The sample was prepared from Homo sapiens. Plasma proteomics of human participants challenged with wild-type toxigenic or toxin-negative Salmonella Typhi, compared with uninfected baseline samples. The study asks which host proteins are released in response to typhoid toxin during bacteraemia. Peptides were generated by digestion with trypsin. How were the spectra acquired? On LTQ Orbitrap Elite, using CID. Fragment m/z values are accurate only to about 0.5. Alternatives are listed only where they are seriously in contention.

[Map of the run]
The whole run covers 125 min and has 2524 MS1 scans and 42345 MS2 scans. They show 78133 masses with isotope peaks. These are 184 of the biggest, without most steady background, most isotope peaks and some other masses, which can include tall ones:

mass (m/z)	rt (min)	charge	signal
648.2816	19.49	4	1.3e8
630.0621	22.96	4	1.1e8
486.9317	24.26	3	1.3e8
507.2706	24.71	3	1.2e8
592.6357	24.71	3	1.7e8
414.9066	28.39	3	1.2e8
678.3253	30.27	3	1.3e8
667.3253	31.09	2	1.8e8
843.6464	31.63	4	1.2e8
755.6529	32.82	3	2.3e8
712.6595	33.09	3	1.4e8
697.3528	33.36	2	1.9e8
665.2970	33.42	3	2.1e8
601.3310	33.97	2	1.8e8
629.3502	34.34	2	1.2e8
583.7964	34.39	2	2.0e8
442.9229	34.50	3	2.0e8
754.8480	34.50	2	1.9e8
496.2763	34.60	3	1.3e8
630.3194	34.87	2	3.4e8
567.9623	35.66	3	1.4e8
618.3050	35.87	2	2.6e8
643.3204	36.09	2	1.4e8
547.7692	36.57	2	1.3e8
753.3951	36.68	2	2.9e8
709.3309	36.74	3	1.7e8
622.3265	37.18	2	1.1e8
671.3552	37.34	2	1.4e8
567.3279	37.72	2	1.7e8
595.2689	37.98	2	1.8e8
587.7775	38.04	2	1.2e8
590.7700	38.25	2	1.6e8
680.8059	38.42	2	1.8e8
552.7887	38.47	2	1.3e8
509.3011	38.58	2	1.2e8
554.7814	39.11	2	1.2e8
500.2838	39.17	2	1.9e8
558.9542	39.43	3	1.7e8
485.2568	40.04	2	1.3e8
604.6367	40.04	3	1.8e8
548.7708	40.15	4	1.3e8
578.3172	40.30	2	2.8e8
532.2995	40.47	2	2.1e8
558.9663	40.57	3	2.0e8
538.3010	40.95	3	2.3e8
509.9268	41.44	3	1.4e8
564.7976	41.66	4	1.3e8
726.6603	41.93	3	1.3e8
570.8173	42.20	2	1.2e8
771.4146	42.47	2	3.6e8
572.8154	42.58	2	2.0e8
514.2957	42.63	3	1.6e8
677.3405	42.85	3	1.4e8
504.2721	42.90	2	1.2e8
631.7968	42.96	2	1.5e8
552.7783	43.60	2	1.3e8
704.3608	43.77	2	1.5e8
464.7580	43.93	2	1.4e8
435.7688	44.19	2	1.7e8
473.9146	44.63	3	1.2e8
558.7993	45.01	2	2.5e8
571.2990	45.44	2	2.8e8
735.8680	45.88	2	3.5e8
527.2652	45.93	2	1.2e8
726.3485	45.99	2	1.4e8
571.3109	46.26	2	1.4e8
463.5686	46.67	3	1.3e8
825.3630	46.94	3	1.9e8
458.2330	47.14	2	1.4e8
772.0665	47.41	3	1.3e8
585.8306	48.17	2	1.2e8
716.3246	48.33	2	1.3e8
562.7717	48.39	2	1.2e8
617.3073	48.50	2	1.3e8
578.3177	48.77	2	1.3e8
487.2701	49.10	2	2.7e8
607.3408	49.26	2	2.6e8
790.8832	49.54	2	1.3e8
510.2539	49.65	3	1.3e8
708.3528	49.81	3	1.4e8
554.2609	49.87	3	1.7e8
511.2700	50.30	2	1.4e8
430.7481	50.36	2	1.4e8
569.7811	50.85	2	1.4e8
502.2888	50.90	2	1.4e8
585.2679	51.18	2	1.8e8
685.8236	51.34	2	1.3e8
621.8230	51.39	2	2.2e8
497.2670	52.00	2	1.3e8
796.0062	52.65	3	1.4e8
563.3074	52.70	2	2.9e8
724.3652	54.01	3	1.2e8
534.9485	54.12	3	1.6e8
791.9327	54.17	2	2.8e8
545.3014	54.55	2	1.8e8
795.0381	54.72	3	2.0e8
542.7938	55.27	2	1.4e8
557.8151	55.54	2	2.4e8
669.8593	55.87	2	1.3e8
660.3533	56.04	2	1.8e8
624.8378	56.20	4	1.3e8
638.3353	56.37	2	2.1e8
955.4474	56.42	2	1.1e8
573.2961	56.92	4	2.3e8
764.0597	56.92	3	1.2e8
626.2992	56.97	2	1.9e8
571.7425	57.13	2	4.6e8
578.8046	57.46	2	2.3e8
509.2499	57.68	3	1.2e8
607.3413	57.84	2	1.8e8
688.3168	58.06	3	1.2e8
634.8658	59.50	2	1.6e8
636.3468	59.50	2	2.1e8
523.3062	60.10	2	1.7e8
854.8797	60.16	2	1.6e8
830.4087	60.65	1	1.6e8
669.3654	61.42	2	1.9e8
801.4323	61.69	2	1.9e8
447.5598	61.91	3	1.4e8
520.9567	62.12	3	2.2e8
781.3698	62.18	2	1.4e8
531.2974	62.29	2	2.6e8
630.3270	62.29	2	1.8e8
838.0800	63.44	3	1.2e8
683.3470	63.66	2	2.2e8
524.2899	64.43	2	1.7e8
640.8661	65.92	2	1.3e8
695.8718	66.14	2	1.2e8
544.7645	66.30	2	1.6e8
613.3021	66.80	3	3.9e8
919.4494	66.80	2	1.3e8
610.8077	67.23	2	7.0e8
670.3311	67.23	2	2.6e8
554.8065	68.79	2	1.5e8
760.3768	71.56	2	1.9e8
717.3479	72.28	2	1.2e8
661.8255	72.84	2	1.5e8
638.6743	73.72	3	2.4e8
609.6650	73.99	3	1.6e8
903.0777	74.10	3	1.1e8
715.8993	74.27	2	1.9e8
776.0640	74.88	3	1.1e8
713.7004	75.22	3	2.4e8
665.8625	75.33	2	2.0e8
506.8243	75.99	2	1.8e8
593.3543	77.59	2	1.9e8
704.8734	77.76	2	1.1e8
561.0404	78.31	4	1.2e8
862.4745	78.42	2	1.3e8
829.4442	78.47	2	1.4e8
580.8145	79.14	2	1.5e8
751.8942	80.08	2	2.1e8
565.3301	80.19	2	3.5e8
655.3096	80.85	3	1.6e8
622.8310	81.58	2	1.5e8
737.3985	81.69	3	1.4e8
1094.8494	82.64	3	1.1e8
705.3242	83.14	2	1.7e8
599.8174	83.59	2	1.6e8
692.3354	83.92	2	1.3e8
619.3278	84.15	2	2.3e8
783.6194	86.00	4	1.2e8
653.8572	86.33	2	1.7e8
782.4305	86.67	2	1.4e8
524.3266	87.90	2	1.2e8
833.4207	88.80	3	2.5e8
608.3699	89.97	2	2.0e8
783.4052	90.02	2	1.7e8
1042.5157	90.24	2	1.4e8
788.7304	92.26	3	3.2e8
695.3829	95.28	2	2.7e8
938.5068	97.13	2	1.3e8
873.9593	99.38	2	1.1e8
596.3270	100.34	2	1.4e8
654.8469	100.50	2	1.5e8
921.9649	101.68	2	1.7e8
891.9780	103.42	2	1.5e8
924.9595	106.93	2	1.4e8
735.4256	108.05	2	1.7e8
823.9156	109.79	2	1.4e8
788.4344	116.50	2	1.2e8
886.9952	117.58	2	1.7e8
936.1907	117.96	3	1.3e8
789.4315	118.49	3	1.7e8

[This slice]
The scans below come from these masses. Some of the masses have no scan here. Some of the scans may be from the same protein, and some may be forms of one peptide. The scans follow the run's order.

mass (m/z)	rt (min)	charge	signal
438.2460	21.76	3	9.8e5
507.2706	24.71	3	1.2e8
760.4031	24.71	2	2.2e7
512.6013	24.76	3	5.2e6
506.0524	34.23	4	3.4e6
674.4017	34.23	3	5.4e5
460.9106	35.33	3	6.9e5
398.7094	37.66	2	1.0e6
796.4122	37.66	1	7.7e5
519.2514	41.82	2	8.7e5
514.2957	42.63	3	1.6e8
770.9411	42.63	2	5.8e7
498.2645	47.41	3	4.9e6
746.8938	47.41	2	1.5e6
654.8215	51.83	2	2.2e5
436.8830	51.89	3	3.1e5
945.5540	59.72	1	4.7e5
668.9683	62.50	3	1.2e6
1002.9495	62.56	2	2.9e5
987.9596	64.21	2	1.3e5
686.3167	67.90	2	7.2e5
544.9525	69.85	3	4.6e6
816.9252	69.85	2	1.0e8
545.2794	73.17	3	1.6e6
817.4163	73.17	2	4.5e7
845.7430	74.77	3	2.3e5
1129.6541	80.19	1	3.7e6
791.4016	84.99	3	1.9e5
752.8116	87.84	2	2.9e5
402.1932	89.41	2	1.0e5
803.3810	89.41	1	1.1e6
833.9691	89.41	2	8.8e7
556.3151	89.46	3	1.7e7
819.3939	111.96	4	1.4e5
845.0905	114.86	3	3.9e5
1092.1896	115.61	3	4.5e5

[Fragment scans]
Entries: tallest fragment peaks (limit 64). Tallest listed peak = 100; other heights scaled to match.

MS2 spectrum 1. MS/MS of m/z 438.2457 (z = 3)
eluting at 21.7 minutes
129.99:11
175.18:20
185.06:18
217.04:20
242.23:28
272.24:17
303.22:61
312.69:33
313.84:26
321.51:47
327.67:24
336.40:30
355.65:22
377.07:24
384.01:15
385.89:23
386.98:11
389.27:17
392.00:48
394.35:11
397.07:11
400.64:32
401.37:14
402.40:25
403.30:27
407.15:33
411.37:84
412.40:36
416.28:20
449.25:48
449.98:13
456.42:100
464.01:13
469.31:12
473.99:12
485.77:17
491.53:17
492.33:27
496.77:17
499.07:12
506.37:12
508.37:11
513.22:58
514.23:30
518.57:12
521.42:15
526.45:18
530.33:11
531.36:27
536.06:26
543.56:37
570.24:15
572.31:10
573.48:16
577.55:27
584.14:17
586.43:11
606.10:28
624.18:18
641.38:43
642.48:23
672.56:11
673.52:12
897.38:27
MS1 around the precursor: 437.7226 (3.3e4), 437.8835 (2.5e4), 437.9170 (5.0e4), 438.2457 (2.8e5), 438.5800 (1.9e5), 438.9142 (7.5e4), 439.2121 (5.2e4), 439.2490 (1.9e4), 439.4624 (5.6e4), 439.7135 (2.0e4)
Annotation: y1+ +R (175.18) | y2+ +Q (303.22) | y3+ +I (416.28) | y4+ +N(-17.03) (513.22) | y5+ +Q (641.38) | y5++ (321.51) | y6++ +E (385.89) | y8++ +IS (485.77) | b2+ +KL (242.23) | b4+ +TI (456.42) | b5+ +S (543.56) | b5++ (272.24) | b6+ +E (672.56) | b7++ +Q (400.64) | b8+ +N(-17.03) (897.38) | b8++ (449.25) | b10++ +IQ (570.24) | b7-H2O++ (392.00) | y5+ isotope (642.48)
Call: KLTISEQN(-17.03)IQR (55%); or KLTISEQ(-17.03)NIQR (15%)

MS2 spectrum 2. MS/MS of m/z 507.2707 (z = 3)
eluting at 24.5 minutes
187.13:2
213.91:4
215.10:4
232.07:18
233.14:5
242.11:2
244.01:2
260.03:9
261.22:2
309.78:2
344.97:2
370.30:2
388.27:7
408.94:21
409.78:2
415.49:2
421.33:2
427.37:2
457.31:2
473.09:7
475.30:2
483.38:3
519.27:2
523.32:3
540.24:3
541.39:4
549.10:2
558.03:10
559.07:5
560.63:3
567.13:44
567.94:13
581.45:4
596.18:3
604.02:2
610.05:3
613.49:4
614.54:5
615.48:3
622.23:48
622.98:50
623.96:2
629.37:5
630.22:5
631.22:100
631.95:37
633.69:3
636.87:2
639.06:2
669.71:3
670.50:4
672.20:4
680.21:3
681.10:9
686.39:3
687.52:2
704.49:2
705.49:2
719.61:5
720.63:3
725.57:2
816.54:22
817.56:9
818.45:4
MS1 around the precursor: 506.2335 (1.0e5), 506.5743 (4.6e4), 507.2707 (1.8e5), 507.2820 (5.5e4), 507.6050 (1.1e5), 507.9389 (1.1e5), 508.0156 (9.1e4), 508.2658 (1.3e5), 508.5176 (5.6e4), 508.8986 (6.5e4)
Annotation: y4+ (519.27) | y7+ +PSL (816.54) | y7++ (408.94) | y9++ +TK (523.32) | y11++ +QS (631.22) | b2+ +C(+57.02)V (260.03) | b6+ (704.49) | a2+ (232.07) | b10-H2O++ or y10-H2O++ (558.03) | y10++ or b10++ (567.13) | y7+ isotope (817.56)
Call: C(+57.02)VQSTKPSLMIQK (99%)

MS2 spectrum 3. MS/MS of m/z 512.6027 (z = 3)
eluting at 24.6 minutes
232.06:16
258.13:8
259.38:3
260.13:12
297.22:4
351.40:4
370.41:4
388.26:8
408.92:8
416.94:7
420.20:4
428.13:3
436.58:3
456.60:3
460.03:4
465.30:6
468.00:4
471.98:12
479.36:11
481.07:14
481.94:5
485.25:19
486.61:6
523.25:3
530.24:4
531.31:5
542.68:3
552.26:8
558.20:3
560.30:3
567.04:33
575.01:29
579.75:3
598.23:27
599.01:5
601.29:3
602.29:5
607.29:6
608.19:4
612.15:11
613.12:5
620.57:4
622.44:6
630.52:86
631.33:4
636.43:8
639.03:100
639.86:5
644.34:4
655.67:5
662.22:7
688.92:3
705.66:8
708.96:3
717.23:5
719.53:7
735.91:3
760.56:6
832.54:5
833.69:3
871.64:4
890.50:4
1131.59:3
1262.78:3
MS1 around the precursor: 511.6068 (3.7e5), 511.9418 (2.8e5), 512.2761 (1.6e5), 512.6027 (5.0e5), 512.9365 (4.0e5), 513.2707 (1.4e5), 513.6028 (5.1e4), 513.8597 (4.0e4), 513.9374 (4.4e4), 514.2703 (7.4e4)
Relative to scan 2, the neutral mass is about 16.00 Da heavier. Recurring here: scan 2's b2+. Shifted by that mass, divided by the ion's charge: that scan's y7+ to 832.54, y7++ to 416.94, y9++ to 531.31, y11++ to 639.03.
Annotation: y7+ (832.54) | y7++ (416.94) | y8++ +K (481.07) | y9++ +T (531.31) | y11++ +QS (639.03) | b2+ +C(+57.02)V (260.13) | y2-NH3+ (258.13) | y8-H2O++ (471.98) | a2+ (232.06) | y10++ or b10++ (575.01) | y5-H2O+ or y11-NH3++ (630.52) | y7+ isotope (833.69)
Call: C(+57.02)VQSTKPSLM(+15.99)IQK (70%); or C(+57.02)VQSTKP(+15.99)SLMIQK (20%)

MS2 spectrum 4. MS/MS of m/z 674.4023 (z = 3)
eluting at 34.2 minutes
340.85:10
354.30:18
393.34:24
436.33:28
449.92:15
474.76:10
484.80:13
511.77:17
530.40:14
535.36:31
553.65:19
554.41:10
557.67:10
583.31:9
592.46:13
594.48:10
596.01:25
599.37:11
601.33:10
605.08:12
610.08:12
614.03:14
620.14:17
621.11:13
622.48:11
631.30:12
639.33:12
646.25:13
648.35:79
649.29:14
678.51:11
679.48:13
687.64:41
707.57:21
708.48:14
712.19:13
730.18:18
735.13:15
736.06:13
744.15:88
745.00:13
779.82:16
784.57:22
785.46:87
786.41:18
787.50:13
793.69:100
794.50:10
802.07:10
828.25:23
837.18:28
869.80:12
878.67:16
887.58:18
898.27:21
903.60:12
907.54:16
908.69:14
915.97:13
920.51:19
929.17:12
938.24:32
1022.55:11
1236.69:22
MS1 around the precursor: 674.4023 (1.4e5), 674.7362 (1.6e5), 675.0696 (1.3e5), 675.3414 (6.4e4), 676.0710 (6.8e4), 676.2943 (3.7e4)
Annotation: y4+ (436.33) | y5+ +V (535.36) | y6+ +L (648.35) | y7+ +H (785.46) | y7++ (393.34) | y8++ +L (449.92) | y10++ +NT (557.67) | b5+ (594.48) | b6+ +L (707.57) | b6++ (354.30) | b10+ (1022.55) | b10++ (511.77) | b12+ +TL (1236.69) | b13++ +H (687.64) | b14++ +L (744.15) | b15++ +V (793.69) | b16++ +S (837.18) | b17++ +T (887.58) | b18++ +T (938.24) | b14-H2O++ (735.13) | y6+ isotope (649.29) | y7+ isotope (786.41)
Call: RPVKLLSGGNTLHLVSTTK (99%)

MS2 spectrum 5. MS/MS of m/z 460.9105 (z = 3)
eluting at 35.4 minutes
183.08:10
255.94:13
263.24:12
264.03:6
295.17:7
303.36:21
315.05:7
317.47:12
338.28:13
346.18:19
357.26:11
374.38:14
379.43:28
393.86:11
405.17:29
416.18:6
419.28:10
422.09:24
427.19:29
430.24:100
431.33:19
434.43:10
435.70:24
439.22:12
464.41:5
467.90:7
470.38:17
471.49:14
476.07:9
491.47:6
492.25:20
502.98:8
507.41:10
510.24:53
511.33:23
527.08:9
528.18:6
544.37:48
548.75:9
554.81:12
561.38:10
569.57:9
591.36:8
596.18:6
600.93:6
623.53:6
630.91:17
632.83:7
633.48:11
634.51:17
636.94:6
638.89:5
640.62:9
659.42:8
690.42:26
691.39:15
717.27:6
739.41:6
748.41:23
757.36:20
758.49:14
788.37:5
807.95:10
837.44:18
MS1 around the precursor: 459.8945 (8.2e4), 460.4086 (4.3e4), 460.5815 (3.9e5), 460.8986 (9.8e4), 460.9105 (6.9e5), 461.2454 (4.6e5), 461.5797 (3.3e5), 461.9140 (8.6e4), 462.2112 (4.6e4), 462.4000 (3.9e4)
Annotation: y4+ (430.24) | y5+ +N (544.37) | y7+ +GF (748.41) | y11++ (634.51) | b4+ (470.38) | b5+ +Y (633.48) | b6+ +G (690.42) | b7+ +F (837.44) | b7++ (419.28) | y6++ or b6++ (346.18) | y4+ isotope (431.33)
Call: LKEVYGFNPEGK (99%)

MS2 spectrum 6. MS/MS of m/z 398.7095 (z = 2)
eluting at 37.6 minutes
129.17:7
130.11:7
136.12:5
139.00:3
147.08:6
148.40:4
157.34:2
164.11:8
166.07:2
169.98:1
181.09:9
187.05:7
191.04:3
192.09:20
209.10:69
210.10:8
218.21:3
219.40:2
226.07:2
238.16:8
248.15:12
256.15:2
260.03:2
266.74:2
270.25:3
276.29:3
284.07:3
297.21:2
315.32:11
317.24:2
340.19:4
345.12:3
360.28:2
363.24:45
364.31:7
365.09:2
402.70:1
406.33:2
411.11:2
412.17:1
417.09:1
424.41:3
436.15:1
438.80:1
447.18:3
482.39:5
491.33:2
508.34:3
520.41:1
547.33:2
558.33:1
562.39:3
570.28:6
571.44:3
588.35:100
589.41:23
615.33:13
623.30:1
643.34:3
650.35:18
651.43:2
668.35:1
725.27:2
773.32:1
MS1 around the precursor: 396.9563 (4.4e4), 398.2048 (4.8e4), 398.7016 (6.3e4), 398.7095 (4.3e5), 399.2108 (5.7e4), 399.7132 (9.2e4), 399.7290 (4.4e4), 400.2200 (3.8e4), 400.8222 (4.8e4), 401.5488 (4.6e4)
Annotation: y1+ +K (147.08) | y2+ +A (218.21) | y3+ +P (315.32) | y5+ +WS (588.35) | y6++ +H (363.24) | b2+ +AH (209.10) | b4+ +WS (482.39) | b6+ +PA (650.35) | y1-H2O+ (129.17) | y3-H2O+ (297.21) | y5-H2O+ (570.28) | b2-H2O+ (191.04) | b2-NH3+ (192.09) | a2+ (181.09) | y5+ isotope (589.41) | b6+ isotope (651.43)
Call: AHWSPAK (99%)

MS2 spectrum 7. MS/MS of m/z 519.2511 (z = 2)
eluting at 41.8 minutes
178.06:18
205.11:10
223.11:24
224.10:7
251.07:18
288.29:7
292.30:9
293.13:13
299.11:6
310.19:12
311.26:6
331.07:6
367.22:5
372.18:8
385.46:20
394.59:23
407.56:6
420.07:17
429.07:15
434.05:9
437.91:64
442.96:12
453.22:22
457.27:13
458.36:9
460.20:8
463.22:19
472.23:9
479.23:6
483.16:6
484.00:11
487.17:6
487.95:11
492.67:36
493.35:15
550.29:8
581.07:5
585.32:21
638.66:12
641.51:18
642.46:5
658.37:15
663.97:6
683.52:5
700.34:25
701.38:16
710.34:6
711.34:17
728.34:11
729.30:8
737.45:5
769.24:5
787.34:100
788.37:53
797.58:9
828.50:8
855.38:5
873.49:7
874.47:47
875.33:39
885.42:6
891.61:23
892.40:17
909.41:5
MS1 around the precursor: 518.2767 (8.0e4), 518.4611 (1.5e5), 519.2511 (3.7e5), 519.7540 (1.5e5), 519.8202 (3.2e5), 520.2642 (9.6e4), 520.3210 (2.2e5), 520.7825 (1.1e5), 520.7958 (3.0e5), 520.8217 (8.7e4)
Annotation: y2+ +YK (310.19) | y3+ +F (457.27) | y4+ +K (585.32) | y5+ +D (700.34) | y6+ +S (787.34) | y7+ +S (874.47) | y7++ (437.91) | b2+ +YS (251.07) | b4+ +SD (453.22) | b6+ +KF (728.34) | b6-H2O+ (710.34) | b6-NH3+ (711.34) | b7-H2O+ (873.49) | a2+ (223.11) | y2-NH3+ or y4++ (293.13) | y6+ isotope (788.37)
Call: YSSDKFYK (99%)

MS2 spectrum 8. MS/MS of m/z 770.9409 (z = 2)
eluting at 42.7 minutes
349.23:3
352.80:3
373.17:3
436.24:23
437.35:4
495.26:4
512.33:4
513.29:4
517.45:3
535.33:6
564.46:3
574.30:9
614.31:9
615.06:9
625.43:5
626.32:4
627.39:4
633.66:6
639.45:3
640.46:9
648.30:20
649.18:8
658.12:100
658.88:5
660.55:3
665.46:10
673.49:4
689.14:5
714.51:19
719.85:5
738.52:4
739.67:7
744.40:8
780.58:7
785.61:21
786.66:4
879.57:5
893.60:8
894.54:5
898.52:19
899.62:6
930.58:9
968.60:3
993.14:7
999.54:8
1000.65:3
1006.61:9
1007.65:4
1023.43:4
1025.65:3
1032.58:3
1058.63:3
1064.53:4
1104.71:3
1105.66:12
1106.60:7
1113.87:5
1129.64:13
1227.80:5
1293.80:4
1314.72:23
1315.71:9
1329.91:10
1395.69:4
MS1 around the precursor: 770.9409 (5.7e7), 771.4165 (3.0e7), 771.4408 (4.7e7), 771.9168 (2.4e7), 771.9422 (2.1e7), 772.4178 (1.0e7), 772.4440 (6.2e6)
Compared with scan 4, this peptide measures about 480.32 Da lighter. Recurring here: that scan's y4+, y5+, y6+ and y7+.
Annotation: y3+ +TTK (349.23) | y4+ +S (436.24) | y5+ +V (535.33) | y6+ +L (648.30) | y7+ +H (785.61) | y8+ +L (898.52) | y9+ +T (999.54) | y12+ +GGN (1227.80) | y12++ (614.31) | y13+ +S (1314.72) | y13++ (658.12) | y14++ +L (714.51) | b9+ (893.60) | b10+ +L (1006.61) | b11+ +V (1105.66) | b13+ +ST (1293.80) | b7-H2O+ (625.43) | b8-H2O+ (738.52) | y4+ isotope (437.35) | y6+ isotope (649.18) | y7+ isotope (786.66) | b9+ isotope (894.54) | y8+ isotope (899.62) | y9+ isotope (1000.65) | b10+ isotope (1007.65) | b11+ isotope (1106.60) | y13+ isotope (1315.71)
Call: LLSGGNTLHLVSTTK (99%)

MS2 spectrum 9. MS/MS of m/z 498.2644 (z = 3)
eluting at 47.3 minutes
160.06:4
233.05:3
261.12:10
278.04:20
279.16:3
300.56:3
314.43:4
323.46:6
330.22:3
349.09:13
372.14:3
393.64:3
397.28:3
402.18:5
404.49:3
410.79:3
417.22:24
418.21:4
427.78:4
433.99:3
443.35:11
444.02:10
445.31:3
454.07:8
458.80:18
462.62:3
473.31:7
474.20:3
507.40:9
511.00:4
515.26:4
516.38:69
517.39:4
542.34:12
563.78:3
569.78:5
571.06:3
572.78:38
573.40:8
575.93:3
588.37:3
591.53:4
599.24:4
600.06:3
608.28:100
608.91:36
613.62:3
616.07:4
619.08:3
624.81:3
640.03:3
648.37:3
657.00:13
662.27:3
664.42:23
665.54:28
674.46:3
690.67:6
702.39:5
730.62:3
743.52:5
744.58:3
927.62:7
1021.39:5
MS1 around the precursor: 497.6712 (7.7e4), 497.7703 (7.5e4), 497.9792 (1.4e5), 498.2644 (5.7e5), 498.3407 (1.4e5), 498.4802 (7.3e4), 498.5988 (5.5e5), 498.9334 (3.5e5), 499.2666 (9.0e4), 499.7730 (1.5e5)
Annotation: y4+ (473.31) | y5+ +N(+0.98) (588.37) | y6+ +N (702.39) | y7++ +T (402.18) | y8++ +L (458.80) | y9++ +D (516.38) | y10++ +L (572.78) | y11++ +A (608.28) | y12++ +N (665.54) | b2+ +YN (278.04) | b3+ +A (349.09) | y9-H2O++ (507.40) | b2-NH3+ (261.12) | y12+++ or b8-H2O++ (444.02) | y4+ isotope (474.20)
Call: YNALDLTNN(+0.98)GKLR (98%)

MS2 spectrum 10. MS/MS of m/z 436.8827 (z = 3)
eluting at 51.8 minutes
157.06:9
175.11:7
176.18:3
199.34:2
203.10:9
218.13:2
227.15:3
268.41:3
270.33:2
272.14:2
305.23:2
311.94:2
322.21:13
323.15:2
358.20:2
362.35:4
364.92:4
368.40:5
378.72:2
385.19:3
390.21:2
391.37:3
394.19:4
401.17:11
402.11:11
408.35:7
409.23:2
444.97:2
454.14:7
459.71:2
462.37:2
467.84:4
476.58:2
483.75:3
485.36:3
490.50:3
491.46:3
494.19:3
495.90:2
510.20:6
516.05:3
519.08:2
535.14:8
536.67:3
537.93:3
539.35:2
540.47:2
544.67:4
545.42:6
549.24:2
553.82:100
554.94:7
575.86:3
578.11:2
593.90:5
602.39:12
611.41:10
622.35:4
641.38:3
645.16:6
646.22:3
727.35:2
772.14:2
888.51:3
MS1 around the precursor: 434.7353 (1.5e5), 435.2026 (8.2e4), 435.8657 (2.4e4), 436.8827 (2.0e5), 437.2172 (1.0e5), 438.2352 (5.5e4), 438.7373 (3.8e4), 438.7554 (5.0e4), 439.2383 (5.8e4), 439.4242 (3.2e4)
Annotation: y2+ +FR (322.21) | y5+ +SNV (622.35) | y9++ (553.82) | y10++ +D (611.41) | b2+ +SD (203.10) | y1-H2O+ (157.06) | y10-H2O++ (602.39)
Call: SDSLHFSNVFR (99%)

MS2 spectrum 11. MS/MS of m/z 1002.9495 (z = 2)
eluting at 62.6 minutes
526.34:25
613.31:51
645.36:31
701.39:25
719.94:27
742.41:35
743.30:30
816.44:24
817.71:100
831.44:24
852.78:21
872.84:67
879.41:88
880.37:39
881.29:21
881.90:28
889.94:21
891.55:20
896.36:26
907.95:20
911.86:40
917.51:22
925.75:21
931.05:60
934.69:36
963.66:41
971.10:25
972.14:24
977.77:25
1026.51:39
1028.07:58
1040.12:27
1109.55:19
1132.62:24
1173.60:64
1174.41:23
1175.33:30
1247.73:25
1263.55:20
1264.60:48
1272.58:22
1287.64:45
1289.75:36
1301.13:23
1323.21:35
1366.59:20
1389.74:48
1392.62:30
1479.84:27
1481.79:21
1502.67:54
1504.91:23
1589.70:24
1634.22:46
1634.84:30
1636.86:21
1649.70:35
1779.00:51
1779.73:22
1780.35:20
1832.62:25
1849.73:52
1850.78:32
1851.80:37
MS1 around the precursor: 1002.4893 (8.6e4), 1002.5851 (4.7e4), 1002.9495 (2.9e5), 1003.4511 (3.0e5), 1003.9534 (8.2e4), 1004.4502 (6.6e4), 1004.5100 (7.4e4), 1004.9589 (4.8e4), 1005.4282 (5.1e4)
Annotation: y5+ (526.34) | y6+ +S (613.31) | y7+ +E (742.41) | y8+ +H (879.41) | y9+ +F (1026.51) | y10+ +F (1173.60) | y11+ +N (1287.64) | y13+ +NT (1502.67) | y14++ +M (817.71) | y16++ +VQ (931.05) | b11+ (1263.55) | b12+ +E (1392.62) | b15+ +SGL (1649.70) | b16++ +E (889.94) | b17+ +A (1849.73) | b7-NH3+ (701.39) | b10-NH3+ (1109.55) | y8+ isotope (880.37) | y10+ isotope (1174.41) | b17+ isotope (1850.78)
Call: SGVQMNTNFFHESGLEAH (99%)

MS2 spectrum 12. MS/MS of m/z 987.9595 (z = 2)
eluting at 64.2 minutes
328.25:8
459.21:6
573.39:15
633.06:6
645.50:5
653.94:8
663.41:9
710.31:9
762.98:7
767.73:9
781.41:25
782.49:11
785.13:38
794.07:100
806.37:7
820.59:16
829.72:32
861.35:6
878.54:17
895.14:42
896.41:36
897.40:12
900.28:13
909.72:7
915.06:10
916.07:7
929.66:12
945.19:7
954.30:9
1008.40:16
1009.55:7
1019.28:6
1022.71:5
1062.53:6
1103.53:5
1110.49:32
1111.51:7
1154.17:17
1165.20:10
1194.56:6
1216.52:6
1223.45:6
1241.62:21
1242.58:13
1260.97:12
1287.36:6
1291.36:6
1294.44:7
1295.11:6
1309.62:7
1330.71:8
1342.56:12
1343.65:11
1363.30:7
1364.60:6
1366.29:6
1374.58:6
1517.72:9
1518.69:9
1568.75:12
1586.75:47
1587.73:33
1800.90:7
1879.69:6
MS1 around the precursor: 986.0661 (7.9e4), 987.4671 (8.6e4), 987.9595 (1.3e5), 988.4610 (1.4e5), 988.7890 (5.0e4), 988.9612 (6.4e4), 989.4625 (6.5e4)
Annotation: y6+ (573.39) | y7+ +H (710.31) | y8+ +A (781.41) | y9+ +D (896.41) | y11+ +TI (1110.49) | y12+ +M (1241.62) | y13+ +T (1342.56) | y15+ +PF (1586.75) | y15++ (794.07) | y16++ +A (829.72) | y17++ +M (895.14) | b11+ (1194.56) | b18++ (915.06) | y12-H2O+ (1223.45) | y15-H2O+ (1568.75) | y15-H2O++ (785.13) | y16-H2O++ (820.59) | b10-NH3+ (1062.53) | a13+ (1374.58) | a18+ (1800.90) | y8+ isotope (782.49) | y9+ isotope (897.40) | y11+ isotope (1111.51) | y12+ isotope (1242.58) | y13+ isotope (1343.65) | y15+ isotope (1587.73)
Call: SVMAPFTMTIDAHTNGN(-17.03)GK (35%); or SVMAPFTMTIDAHTN(-17.03)GNGK (35%)

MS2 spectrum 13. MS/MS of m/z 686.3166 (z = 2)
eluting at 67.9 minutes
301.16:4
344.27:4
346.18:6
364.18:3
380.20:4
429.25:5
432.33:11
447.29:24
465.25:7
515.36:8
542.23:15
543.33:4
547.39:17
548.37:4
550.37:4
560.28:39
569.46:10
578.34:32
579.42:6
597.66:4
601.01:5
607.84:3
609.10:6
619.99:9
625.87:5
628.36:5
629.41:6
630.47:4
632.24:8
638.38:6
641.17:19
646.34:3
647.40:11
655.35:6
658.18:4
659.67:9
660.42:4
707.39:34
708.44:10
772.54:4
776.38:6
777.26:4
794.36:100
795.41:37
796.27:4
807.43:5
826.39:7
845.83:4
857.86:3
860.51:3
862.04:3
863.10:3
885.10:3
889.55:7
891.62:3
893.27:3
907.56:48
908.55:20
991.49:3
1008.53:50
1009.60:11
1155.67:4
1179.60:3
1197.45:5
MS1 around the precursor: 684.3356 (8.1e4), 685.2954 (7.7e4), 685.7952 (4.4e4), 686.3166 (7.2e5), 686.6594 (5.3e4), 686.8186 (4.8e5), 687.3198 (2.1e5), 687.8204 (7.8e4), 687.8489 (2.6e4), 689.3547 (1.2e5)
Annotation: y4+ (432.33) | y5+ +D (547.39) | y6+ +C(+57.02) (707.39) | y7+ +S (794.36) | y8+ +L (907.56) | y9+ +T (1008.53) | y10+ +F (1155.67) | b3+ +N(+0.98)TF (364.18) | b4+ +T (465.25) | b5+ +L (578.34) | y7-H2O+ (776.38) | y8-H2O+ (889.55) | y9-NH3+ (991.49) | y10-H2O++ (569.46) | y11-H2O++ (619.99) | b3-H2O+ (346.18) | b4-H2O+ (447.29) | b5-H2O+ (560.28) | b6-H2O+ (647.40) | b7-H2O+ (807.43) | b11-H2O+ (1179.60) | a5+ (550.37) | y5+ isotope (548.37) | b5+ isotope (579.42) | y6+ isotope (708.44) | y7+ isotope (795.41) | y8+ isotope (908.55) | y9+ isotope (1009.60)
Call: N(+0.98)TFTLSC(+57.02)DGSLR (98%)

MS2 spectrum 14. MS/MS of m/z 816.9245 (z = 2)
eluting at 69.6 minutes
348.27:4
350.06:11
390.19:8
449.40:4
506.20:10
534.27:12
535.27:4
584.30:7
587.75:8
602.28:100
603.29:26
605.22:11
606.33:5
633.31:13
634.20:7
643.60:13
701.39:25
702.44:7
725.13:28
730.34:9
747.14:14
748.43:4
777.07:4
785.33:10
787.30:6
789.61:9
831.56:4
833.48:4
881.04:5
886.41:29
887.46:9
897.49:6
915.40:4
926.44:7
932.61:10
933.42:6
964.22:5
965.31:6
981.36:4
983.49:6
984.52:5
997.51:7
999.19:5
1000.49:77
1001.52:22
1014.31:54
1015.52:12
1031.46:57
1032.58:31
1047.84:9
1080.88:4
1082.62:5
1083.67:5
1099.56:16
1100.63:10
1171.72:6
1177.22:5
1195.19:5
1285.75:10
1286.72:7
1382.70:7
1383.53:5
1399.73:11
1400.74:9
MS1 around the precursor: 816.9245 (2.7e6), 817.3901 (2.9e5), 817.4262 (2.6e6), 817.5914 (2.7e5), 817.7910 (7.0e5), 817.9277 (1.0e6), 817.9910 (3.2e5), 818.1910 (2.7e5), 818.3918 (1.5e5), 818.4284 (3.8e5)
Annotation: y4+ (390.19) | y6+ +PD (602.28) | y7+ +V (701.39) | y9+ +GQ (886.41) | y10+ +N (1000.49) | y11+ +V (1099.56) | y12+ +W (1285.75) | y12++ (643.60) | y13++ +Y (725.13) | b3+ +ALY (348.27) | b4+ +W (534.27) | b5+ +V (633.31) | b9+ (1031.46) | b13+ (1399.73) | y6-H2O+ (584.30) | y10-NH3+ (983.49) | y11-NH3+ (1082.62) | b6-NH3+ (730.34) | b7-NH3+ (787.30) | b8-NH3+ (915.40) | b13-NH3+ (1382.70) | a4+ (506.20) | b4+ isotope (535.27) | y6+ isotope (603.29) | b5+ isotope (634.20) | y7+ isotope (702.44) | y9+ isotope (887.46) | y10-NH3+ isotope (984.52) | y10+ isotope (1001.52) | b9+ isotope (1032.58) | y11+ isotope (1100.63) | y12+ isotope (1286.72) | b13-NH3+ isotope (1383.53) | b13+ isotope (1400.74)
Call: ALYWVNGQVPDGVSK (99%)

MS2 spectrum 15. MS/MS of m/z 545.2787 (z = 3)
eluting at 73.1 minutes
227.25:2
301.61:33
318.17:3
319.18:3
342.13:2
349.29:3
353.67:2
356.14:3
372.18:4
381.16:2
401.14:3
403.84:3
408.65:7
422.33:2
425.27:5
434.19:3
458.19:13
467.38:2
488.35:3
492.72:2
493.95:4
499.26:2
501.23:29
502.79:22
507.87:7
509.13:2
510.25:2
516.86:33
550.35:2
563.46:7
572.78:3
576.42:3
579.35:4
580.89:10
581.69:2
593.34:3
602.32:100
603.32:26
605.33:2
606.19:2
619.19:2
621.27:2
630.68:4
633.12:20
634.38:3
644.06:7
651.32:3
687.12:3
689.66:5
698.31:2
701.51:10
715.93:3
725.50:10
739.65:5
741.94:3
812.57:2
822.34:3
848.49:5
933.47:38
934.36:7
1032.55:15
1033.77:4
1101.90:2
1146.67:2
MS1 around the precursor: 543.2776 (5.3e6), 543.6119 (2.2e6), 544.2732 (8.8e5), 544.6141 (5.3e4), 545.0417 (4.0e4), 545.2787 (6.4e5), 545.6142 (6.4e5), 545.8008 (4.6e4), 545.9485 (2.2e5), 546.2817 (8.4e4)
Compared with scan 14, the neutral mass is about 0.98 Da heavier. Shared peaks include that scan's y6+, y12++ and y13++.
Annotation: y6+ (602.32) | y6++ (301.61) | y10++ (501.23) | y12++ +WV (644.06) | y13++ +Y (725.50) | b8+ (933.47) | b9+ +V (1032.55) | b9++ (516.86) | b12++ +PDG (651.32) | y4-H2O+ (372.18) | y5-NH3+ (488.35) | b8-H2O++ (458.19) | b9-H2O++ (507.87) | y6+ isotope (603.32) | b8+ isotope (934.36)
Call: ALYWVN(+0.98)GQVPDGVSK (85%); or ALYWVNGQ(+0.98)VPDGVSK (5%)

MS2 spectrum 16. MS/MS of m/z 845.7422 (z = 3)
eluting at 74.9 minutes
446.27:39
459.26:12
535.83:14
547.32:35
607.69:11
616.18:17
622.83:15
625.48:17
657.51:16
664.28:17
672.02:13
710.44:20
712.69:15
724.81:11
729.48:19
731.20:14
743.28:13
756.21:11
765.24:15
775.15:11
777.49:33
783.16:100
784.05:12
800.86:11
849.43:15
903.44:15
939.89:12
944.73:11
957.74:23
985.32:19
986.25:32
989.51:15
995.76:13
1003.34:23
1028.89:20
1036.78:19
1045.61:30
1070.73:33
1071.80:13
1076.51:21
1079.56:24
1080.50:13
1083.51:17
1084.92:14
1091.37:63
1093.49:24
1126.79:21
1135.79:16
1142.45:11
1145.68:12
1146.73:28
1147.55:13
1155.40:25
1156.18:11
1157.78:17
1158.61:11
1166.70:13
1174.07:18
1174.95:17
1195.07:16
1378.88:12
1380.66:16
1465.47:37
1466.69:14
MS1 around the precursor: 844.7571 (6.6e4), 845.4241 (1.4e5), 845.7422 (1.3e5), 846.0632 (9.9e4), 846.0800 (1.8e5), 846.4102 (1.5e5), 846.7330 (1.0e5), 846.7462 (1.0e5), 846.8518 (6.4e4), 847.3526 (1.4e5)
Annotation: y5+ (547.32) | y6+ +Y (710.44) | y8+ +C(+47.98)Q (989.51) | y9+ +S (1076.51) | y13+ (1465.47) | y21++ (1174.07) | y21+++ (783.16) | b10+ (1070.73) | b10++ (535.83) | b11+ +S (1157.78) | b12++ +S (622.83) | b16++ (849.43) | b22++ (1195.07) | b13-H2O++ (657.51) | b18-H2O++ (986.25) | y4+ or b4+ (446.27) | y19++ or b19++ (1045.61) | b10+ isotope (1071.80) | b11+ isotope (1158.61)
Call: GMTRPLSTLISSSQSC(+47.98)QYTLDAK (90%)

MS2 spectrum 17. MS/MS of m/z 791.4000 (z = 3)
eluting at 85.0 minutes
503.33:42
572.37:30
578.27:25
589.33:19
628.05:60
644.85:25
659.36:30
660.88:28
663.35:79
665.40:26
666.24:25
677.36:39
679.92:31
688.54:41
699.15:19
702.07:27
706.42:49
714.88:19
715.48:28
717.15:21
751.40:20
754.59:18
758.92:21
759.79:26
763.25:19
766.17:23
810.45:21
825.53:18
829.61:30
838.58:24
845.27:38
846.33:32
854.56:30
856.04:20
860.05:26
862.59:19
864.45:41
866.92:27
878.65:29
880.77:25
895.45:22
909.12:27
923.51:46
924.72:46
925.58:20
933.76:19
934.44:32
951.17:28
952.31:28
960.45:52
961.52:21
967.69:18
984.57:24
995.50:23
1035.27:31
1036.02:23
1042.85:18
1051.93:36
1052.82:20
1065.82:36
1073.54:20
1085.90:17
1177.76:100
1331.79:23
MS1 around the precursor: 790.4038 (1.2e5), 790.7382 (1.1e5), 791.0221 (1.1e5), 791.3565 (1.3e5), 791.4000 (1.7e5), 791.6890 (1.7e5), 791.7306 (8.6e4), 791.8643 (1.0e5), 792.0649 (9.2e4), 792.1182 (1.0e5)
Annotation: y5+ (572.37) | y6+ +S (659.36) | y8+ +DA (845.27) | y9+ +D (960.45) | y10+ +L (1073.54) | y15++ (838.58) | b7+ (810.45) | b8+ +L (923.51) | b19++ (1035.27) | y9+ isotope (961.52)
Call: D(-18.01)KDQEVLLQTFLDDASPGDKR (40%); or DKD(-18.01)QEVLLQTFLDDASPGDKR (40%)

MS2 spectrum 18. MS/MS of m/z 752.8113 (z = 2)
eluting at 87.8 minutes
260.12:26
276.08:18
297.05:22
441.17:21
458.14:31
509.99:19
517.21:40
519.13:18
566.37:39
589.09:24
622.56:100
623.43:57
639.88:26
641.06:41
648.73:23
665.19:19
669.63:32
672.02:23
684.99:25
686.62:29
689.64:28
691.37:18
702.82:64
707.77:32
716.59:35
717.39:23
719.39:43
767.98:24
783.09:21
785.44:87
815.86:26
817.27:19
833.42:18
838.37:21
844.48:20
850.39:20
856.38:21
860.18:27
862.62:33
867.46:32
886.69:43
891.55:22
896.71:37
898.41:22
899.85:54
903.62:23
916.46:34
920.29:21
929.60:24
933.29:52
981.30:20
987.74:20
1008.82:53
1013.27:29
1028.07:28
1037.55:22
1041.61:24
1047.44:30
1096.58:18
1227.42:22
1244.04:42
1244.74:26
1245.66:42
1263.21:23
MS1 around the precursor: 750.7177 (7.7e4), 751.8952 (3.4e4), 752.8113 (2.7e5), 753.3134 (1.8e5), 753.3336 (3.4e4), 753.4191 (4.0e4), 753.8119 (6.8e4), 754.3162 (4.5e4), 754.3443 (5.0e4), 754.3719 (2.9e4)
Annotation: y5+ (641.06) | y7+ +GS (785.44) | y8+ +M (916.46) | y9+ +M (1047.44) | b4+ (458.14) | b5+ +M (589.09) | b11+ (1227.42) | y2-H2O+ (260.12) | y8-H2O+ (898.41) | b4-NH3+ (441.17)
Call: (+27.99)-LSNDMMGSYAEMK (35%)

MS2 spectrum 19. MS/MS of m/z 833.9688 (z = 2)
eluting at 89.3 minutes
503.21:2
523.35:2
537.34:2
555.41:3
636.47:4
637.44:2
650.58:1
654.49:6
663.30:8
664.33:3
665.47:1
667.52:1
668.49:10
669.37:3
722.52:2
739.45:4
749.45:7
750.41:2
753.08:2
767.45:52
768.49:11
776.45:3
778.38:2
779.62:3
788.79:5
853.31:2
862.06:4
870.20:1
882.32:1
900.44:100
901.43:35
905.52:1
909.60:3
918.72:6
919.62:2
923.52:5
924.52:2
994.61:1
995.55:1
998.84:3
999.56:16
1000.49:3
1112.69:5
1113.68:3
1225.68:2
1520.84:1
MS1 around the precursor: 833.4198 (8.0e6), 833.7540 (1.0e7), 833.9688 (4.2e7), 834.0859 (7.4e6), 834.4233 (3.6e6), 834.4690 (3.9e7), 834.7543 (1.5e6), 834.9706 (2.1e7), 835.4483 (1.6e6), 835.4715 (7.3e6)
Annotation: y8+ (900.44) | y9+ +V (999.56) | y10+ +L (1112.69) | b6+ (555.41) | b7+ +L (668.49) | b8+ +V (767.45) | b15+ (1520.84) | b6-H2O+ (537.34) | b7+ isotope (669.37) | b8+ isotope (768.49) | y8+ isotope (901.43) | y9+ isotope (1000.49) | y10+ isotope (1113.68)
Call: GIISALLVPPETEEAK (90%)

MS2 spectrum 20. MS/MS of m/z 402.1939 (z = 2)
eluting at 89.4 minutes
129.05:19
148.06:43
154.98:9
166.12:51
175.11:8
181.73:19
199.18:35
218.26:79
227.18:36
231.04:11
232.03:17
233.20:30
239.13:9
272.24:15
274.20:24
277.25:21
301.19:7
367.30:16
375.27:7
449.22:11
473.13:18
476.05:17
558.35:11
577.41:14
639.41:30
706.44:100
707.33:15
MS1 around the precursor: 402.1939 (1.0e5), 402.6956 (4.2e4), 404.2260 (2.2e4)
Annotation: y2+ +AK (218.26) | y5+ +TEE (577.41) | y6+ +E (706.44) | b2+ +PE (227.18) | b6-H2O+ (639.41) | a2+ (199.18) | a5+ (558.35) | y6+ isotope (707.33)
Call: PETEEAK (98%)

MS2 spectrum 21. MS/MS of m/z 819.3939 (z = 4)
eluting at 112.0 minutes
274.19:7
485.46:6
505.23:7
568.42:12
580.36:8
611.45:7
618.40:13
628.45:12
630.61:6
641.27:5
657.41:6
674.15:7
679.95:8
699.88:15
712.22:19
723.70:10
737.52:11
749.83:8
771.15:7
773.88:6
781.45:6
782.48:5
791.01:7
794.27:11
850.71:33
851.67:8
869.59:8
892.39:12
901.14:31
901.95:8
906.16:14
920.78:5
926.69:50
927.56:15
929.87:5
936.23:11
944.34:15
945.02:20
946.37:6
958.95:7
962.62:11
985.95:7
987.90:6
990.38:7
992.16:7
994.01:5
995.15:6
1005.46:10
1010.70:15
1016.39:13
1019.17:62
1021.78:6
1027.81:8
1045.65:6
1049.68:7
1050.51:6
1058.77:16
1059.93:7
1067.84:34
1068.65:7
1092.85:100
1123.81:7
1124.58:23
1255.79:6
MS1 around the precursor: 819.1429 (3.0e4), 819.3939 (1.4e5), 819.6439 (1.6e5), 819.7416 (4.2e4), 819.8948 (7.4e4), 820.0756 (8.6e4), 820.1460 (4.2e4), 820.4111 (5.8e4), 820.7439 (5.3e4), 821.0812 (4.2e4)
Annotation: y7+ (906.16) | y8+ +L (1019.17) | y14++ (850.71) | y15++ +T (901.14) | y16++ +S (945.02) | y18++ +DM (1067.84) | y19++ +I (1124.58) | y26+++ (944.34) | y28+++ +TD (1016.39) | b15++ (737.52) | b18++ +TNY (926.69) | y15-H2O++ (892.39) | y18-H2O++ (1058.77) | y12++ or y18+++ (712.22) | y16-NH3++ or y16-H2O++ (936.23)
Call: LNTDIAGLASAIDMSTNYN(+0.98)SDSLHFSNVFR (50%); or LNTDIAGLASAIDMSTNYNSDSLHFSN(+0.98)VFR (15%); or LNTDIAGLASAIDMSTN(+0.98)YNSDSLHFSNVFR (15%); or LNTDIAGLASAIDMSTNYNSDSLHFSNVFR via the M+1 peak (10%)

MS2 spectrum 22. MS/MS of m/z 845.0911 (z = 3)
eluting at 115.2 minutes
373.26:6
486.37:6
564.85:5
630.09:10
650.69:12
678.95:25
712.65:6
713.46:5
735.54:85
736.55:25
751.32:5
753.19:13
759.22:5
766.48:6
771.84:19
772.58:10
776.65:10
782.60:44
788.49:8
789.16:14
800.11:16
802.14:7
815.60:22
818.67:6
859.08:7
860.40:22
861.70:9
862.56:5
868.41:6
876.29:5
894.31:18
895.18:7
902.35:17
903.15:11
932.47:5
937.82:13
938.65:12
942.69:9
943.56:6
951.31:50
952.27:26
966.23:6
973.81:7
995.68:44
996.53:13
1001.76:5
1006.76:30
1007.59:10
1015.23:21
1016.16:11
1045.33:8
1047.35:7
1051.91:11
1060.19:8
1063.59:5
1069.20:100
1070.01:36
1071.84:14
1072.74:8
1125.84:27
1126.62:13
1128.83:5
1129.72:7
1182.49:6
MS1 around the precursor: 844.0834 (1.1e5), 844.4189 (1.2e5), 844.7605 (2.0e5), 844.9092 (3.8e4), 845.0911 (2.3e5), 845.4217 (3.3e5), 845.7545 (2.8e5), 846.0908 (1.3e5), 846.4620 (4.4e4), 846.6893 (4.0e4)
Annotation: y7+ (860.40) | y12++ (735.54) | y15++ +M(+15.99)GL (894.31) | y16++ +N (951.31) | y17++ +Q (1015.23) | y18++ +L (1071.84) | b4-H2O+ (486.37) | b8-H2O+ (932.47)
Call: EFNLQNM(+15.99)GLPDFHIPENLFLK via the M+1 peak (60%); or EFNLQNM(+15.99)GLPDFHIPEN(+0.98)LFLK (15%)

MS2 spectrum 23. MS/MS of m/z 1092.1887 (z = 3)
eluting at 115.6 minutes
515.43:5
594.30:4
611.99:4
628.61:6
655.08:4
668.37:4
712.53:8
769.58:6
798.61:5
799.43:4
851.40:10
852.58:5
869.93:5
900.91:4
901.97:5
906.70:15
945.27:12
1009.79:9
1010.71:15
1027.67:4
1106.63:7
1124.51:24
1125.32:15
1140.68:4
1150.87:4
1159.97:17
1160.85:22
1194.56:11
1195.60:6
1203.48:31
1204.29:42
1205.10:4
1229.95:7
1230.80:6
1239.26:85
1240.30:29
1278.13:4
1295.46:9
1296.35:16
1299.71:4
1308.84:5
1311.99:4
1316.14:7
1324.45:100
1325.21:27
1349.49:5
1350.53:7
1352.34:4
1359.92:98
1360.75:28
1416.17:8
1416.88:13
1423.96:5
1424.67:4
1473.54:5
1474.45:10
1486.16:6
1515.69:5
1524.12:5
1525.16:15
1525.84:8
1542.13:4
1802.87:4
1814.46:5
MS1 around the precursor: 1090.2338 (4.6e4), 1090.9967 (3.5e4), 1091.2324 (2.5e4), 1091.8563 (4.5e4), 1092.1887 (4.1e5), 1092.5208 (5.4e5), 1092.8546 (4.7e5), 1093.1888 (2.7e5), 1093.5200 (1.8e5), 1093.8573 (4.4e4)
Annotation: y6+ (769.58) | y9+ +SLH (1106.63) | y16++ (945.27) | y19++ +IDM (1124.51) | y20++ +A (1159.97) | y21++ +S (1203.48) | y22++ +A (1239.26) | y23++ +L (1295.46) | y24++ +G (1324.45) | y25++ +A (1359.92) | y26++ +I (1416.17) | y28++ +TD (1524.12) | b8+ (798.61) | b12+ (1140.68) | y21-H2O++ (1194.56) | y7+ or y25+++ (906.70)
Call: LNTDIAGLASAIDMSTNYN(+0.98)SDSLHFSNVFR (80%); or LNTDIAGLASAIDMSTN(+0.98)YNSDSLHFSNVFR (10%)

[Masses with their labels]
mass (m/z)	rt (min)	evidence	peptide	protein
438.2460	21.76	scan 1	KLTISEQN(-17.03)IQR (uncertain)	APOB, if the peptide is right
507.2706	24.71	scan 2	C(+57.02)VQSTKPSLMIQK	APOB
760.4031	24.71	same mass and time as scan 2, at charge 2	C(+57.02)VQSTKPSLMIQK	APOB
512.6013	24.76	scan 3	C(+57.02)VQSTKPSLM(+15.99)IQK (site uncertain)	APOB
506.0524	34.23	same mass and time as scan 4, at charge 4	RPVKLLSGGNTLHLVSTTK	APOB
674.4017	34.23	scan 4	RPVKLLSGGNTLHLVSTTK	APOB
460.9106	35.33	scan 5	LKEVYGFNPEGK	APOB
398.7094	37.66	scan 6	AHWSPAK	APOB
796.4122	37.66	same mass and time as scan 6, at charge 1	AHWSPAK	APOB
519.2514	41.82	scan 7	YSSDKFYK	APOB
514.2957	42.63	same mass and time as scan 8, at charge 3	LLSGGNTLHLVSTTK	APOB
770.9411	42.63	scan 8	LLSGGNTLHLVSTTK	APOB
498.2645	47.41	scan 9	YNALDLTNN(+0.98)GKLR	APOB
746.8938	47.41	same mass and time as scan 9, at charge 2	YNALDLTNN(+0.98)GKLR	APOB
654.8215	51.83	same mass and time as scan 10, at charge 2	SDSLHFSNVFR	APOB
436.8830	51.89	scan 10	SDSLHFSNVFR	APOB
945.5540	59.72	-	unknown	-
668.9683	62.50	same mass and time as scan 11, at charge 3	SGVQMNTNFFHESGLEAH	APOB
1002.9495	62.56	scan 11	SGVQMNTNFFHESGLEAH	APOB
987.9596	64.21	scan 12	SVMAPFTMTIDAHTNGN(-17.03)GK (only a guess)	APOB, if the peptide is right
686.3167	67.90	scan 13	N(+0.98)TFTLSC(+57.02)DGSLR	APOB
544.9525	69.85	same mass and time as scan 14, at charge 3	ALYWVNGQVPDGVSK	APOB
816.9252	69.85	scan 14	ALYWVNGQVPDGVSK	APOB
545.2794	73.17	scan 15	ALYWVN(+0.98)GQVPDGVSK (site uncertain)	APOB
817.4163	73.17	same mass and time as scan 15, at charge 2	ALYWVN(+0.98)GQVPDGVSK (site uncertain)	APOB
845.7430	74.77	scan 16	GMTRPLSTLISSSQSC(+47.98)QYTLDAK	APOB
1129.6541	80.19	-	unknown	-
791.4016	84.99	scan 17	D(-18.01)KDQEVLLQTFLDDASPGDKR (only a guess)	APOB, if the peptide is right
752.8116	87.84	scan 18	(+27.99)-LSNDMMGSYAEMK (only a guess)	APOB, if the peptide is right
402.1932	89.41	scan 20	PETEEAK	APOB
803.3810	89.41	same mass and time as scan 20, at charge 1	PETEEAK	APOB
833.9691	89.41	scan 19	GIISALLVPPETEEAK	APOB
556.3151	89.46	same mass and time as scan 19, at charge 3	GIISALLVPPETEEAK	APOB
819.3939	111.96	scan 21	LNTDIAGLASAIDMSTNYN(+0.98)SDSLHFSNVFR (modification uncertain)	APOB
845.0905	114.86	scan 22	EFNLQNM(+15.99)GLPDFHIPENLFLK via the M+1 peak (uncertain)	APOB, if the peptide is right
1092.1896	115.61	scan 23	LNTDIAGLASAIDMSTNYN(+0.98)SDSLHFSNVFR (site uncertain)	APOB

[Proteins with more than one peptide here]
- Scans 2, 3, 4, 5, 6, 7, 8, 9, 10, 11, 13, 14, 15, 16, 19, 20, 21 and 23: 15 peptides of Apolipoprotein B-100 (APOB, P04114). These scans cover residues 99-110, 159-174, 230-252, 513-525, 718-732, 897-914, 931-949, 1139-1145, 1416-1427, 1774-1781, 1803-1815 and 1868-1897 of its 4563 residues. Scans 1, 12, 17, 18 and 22 may belong here too.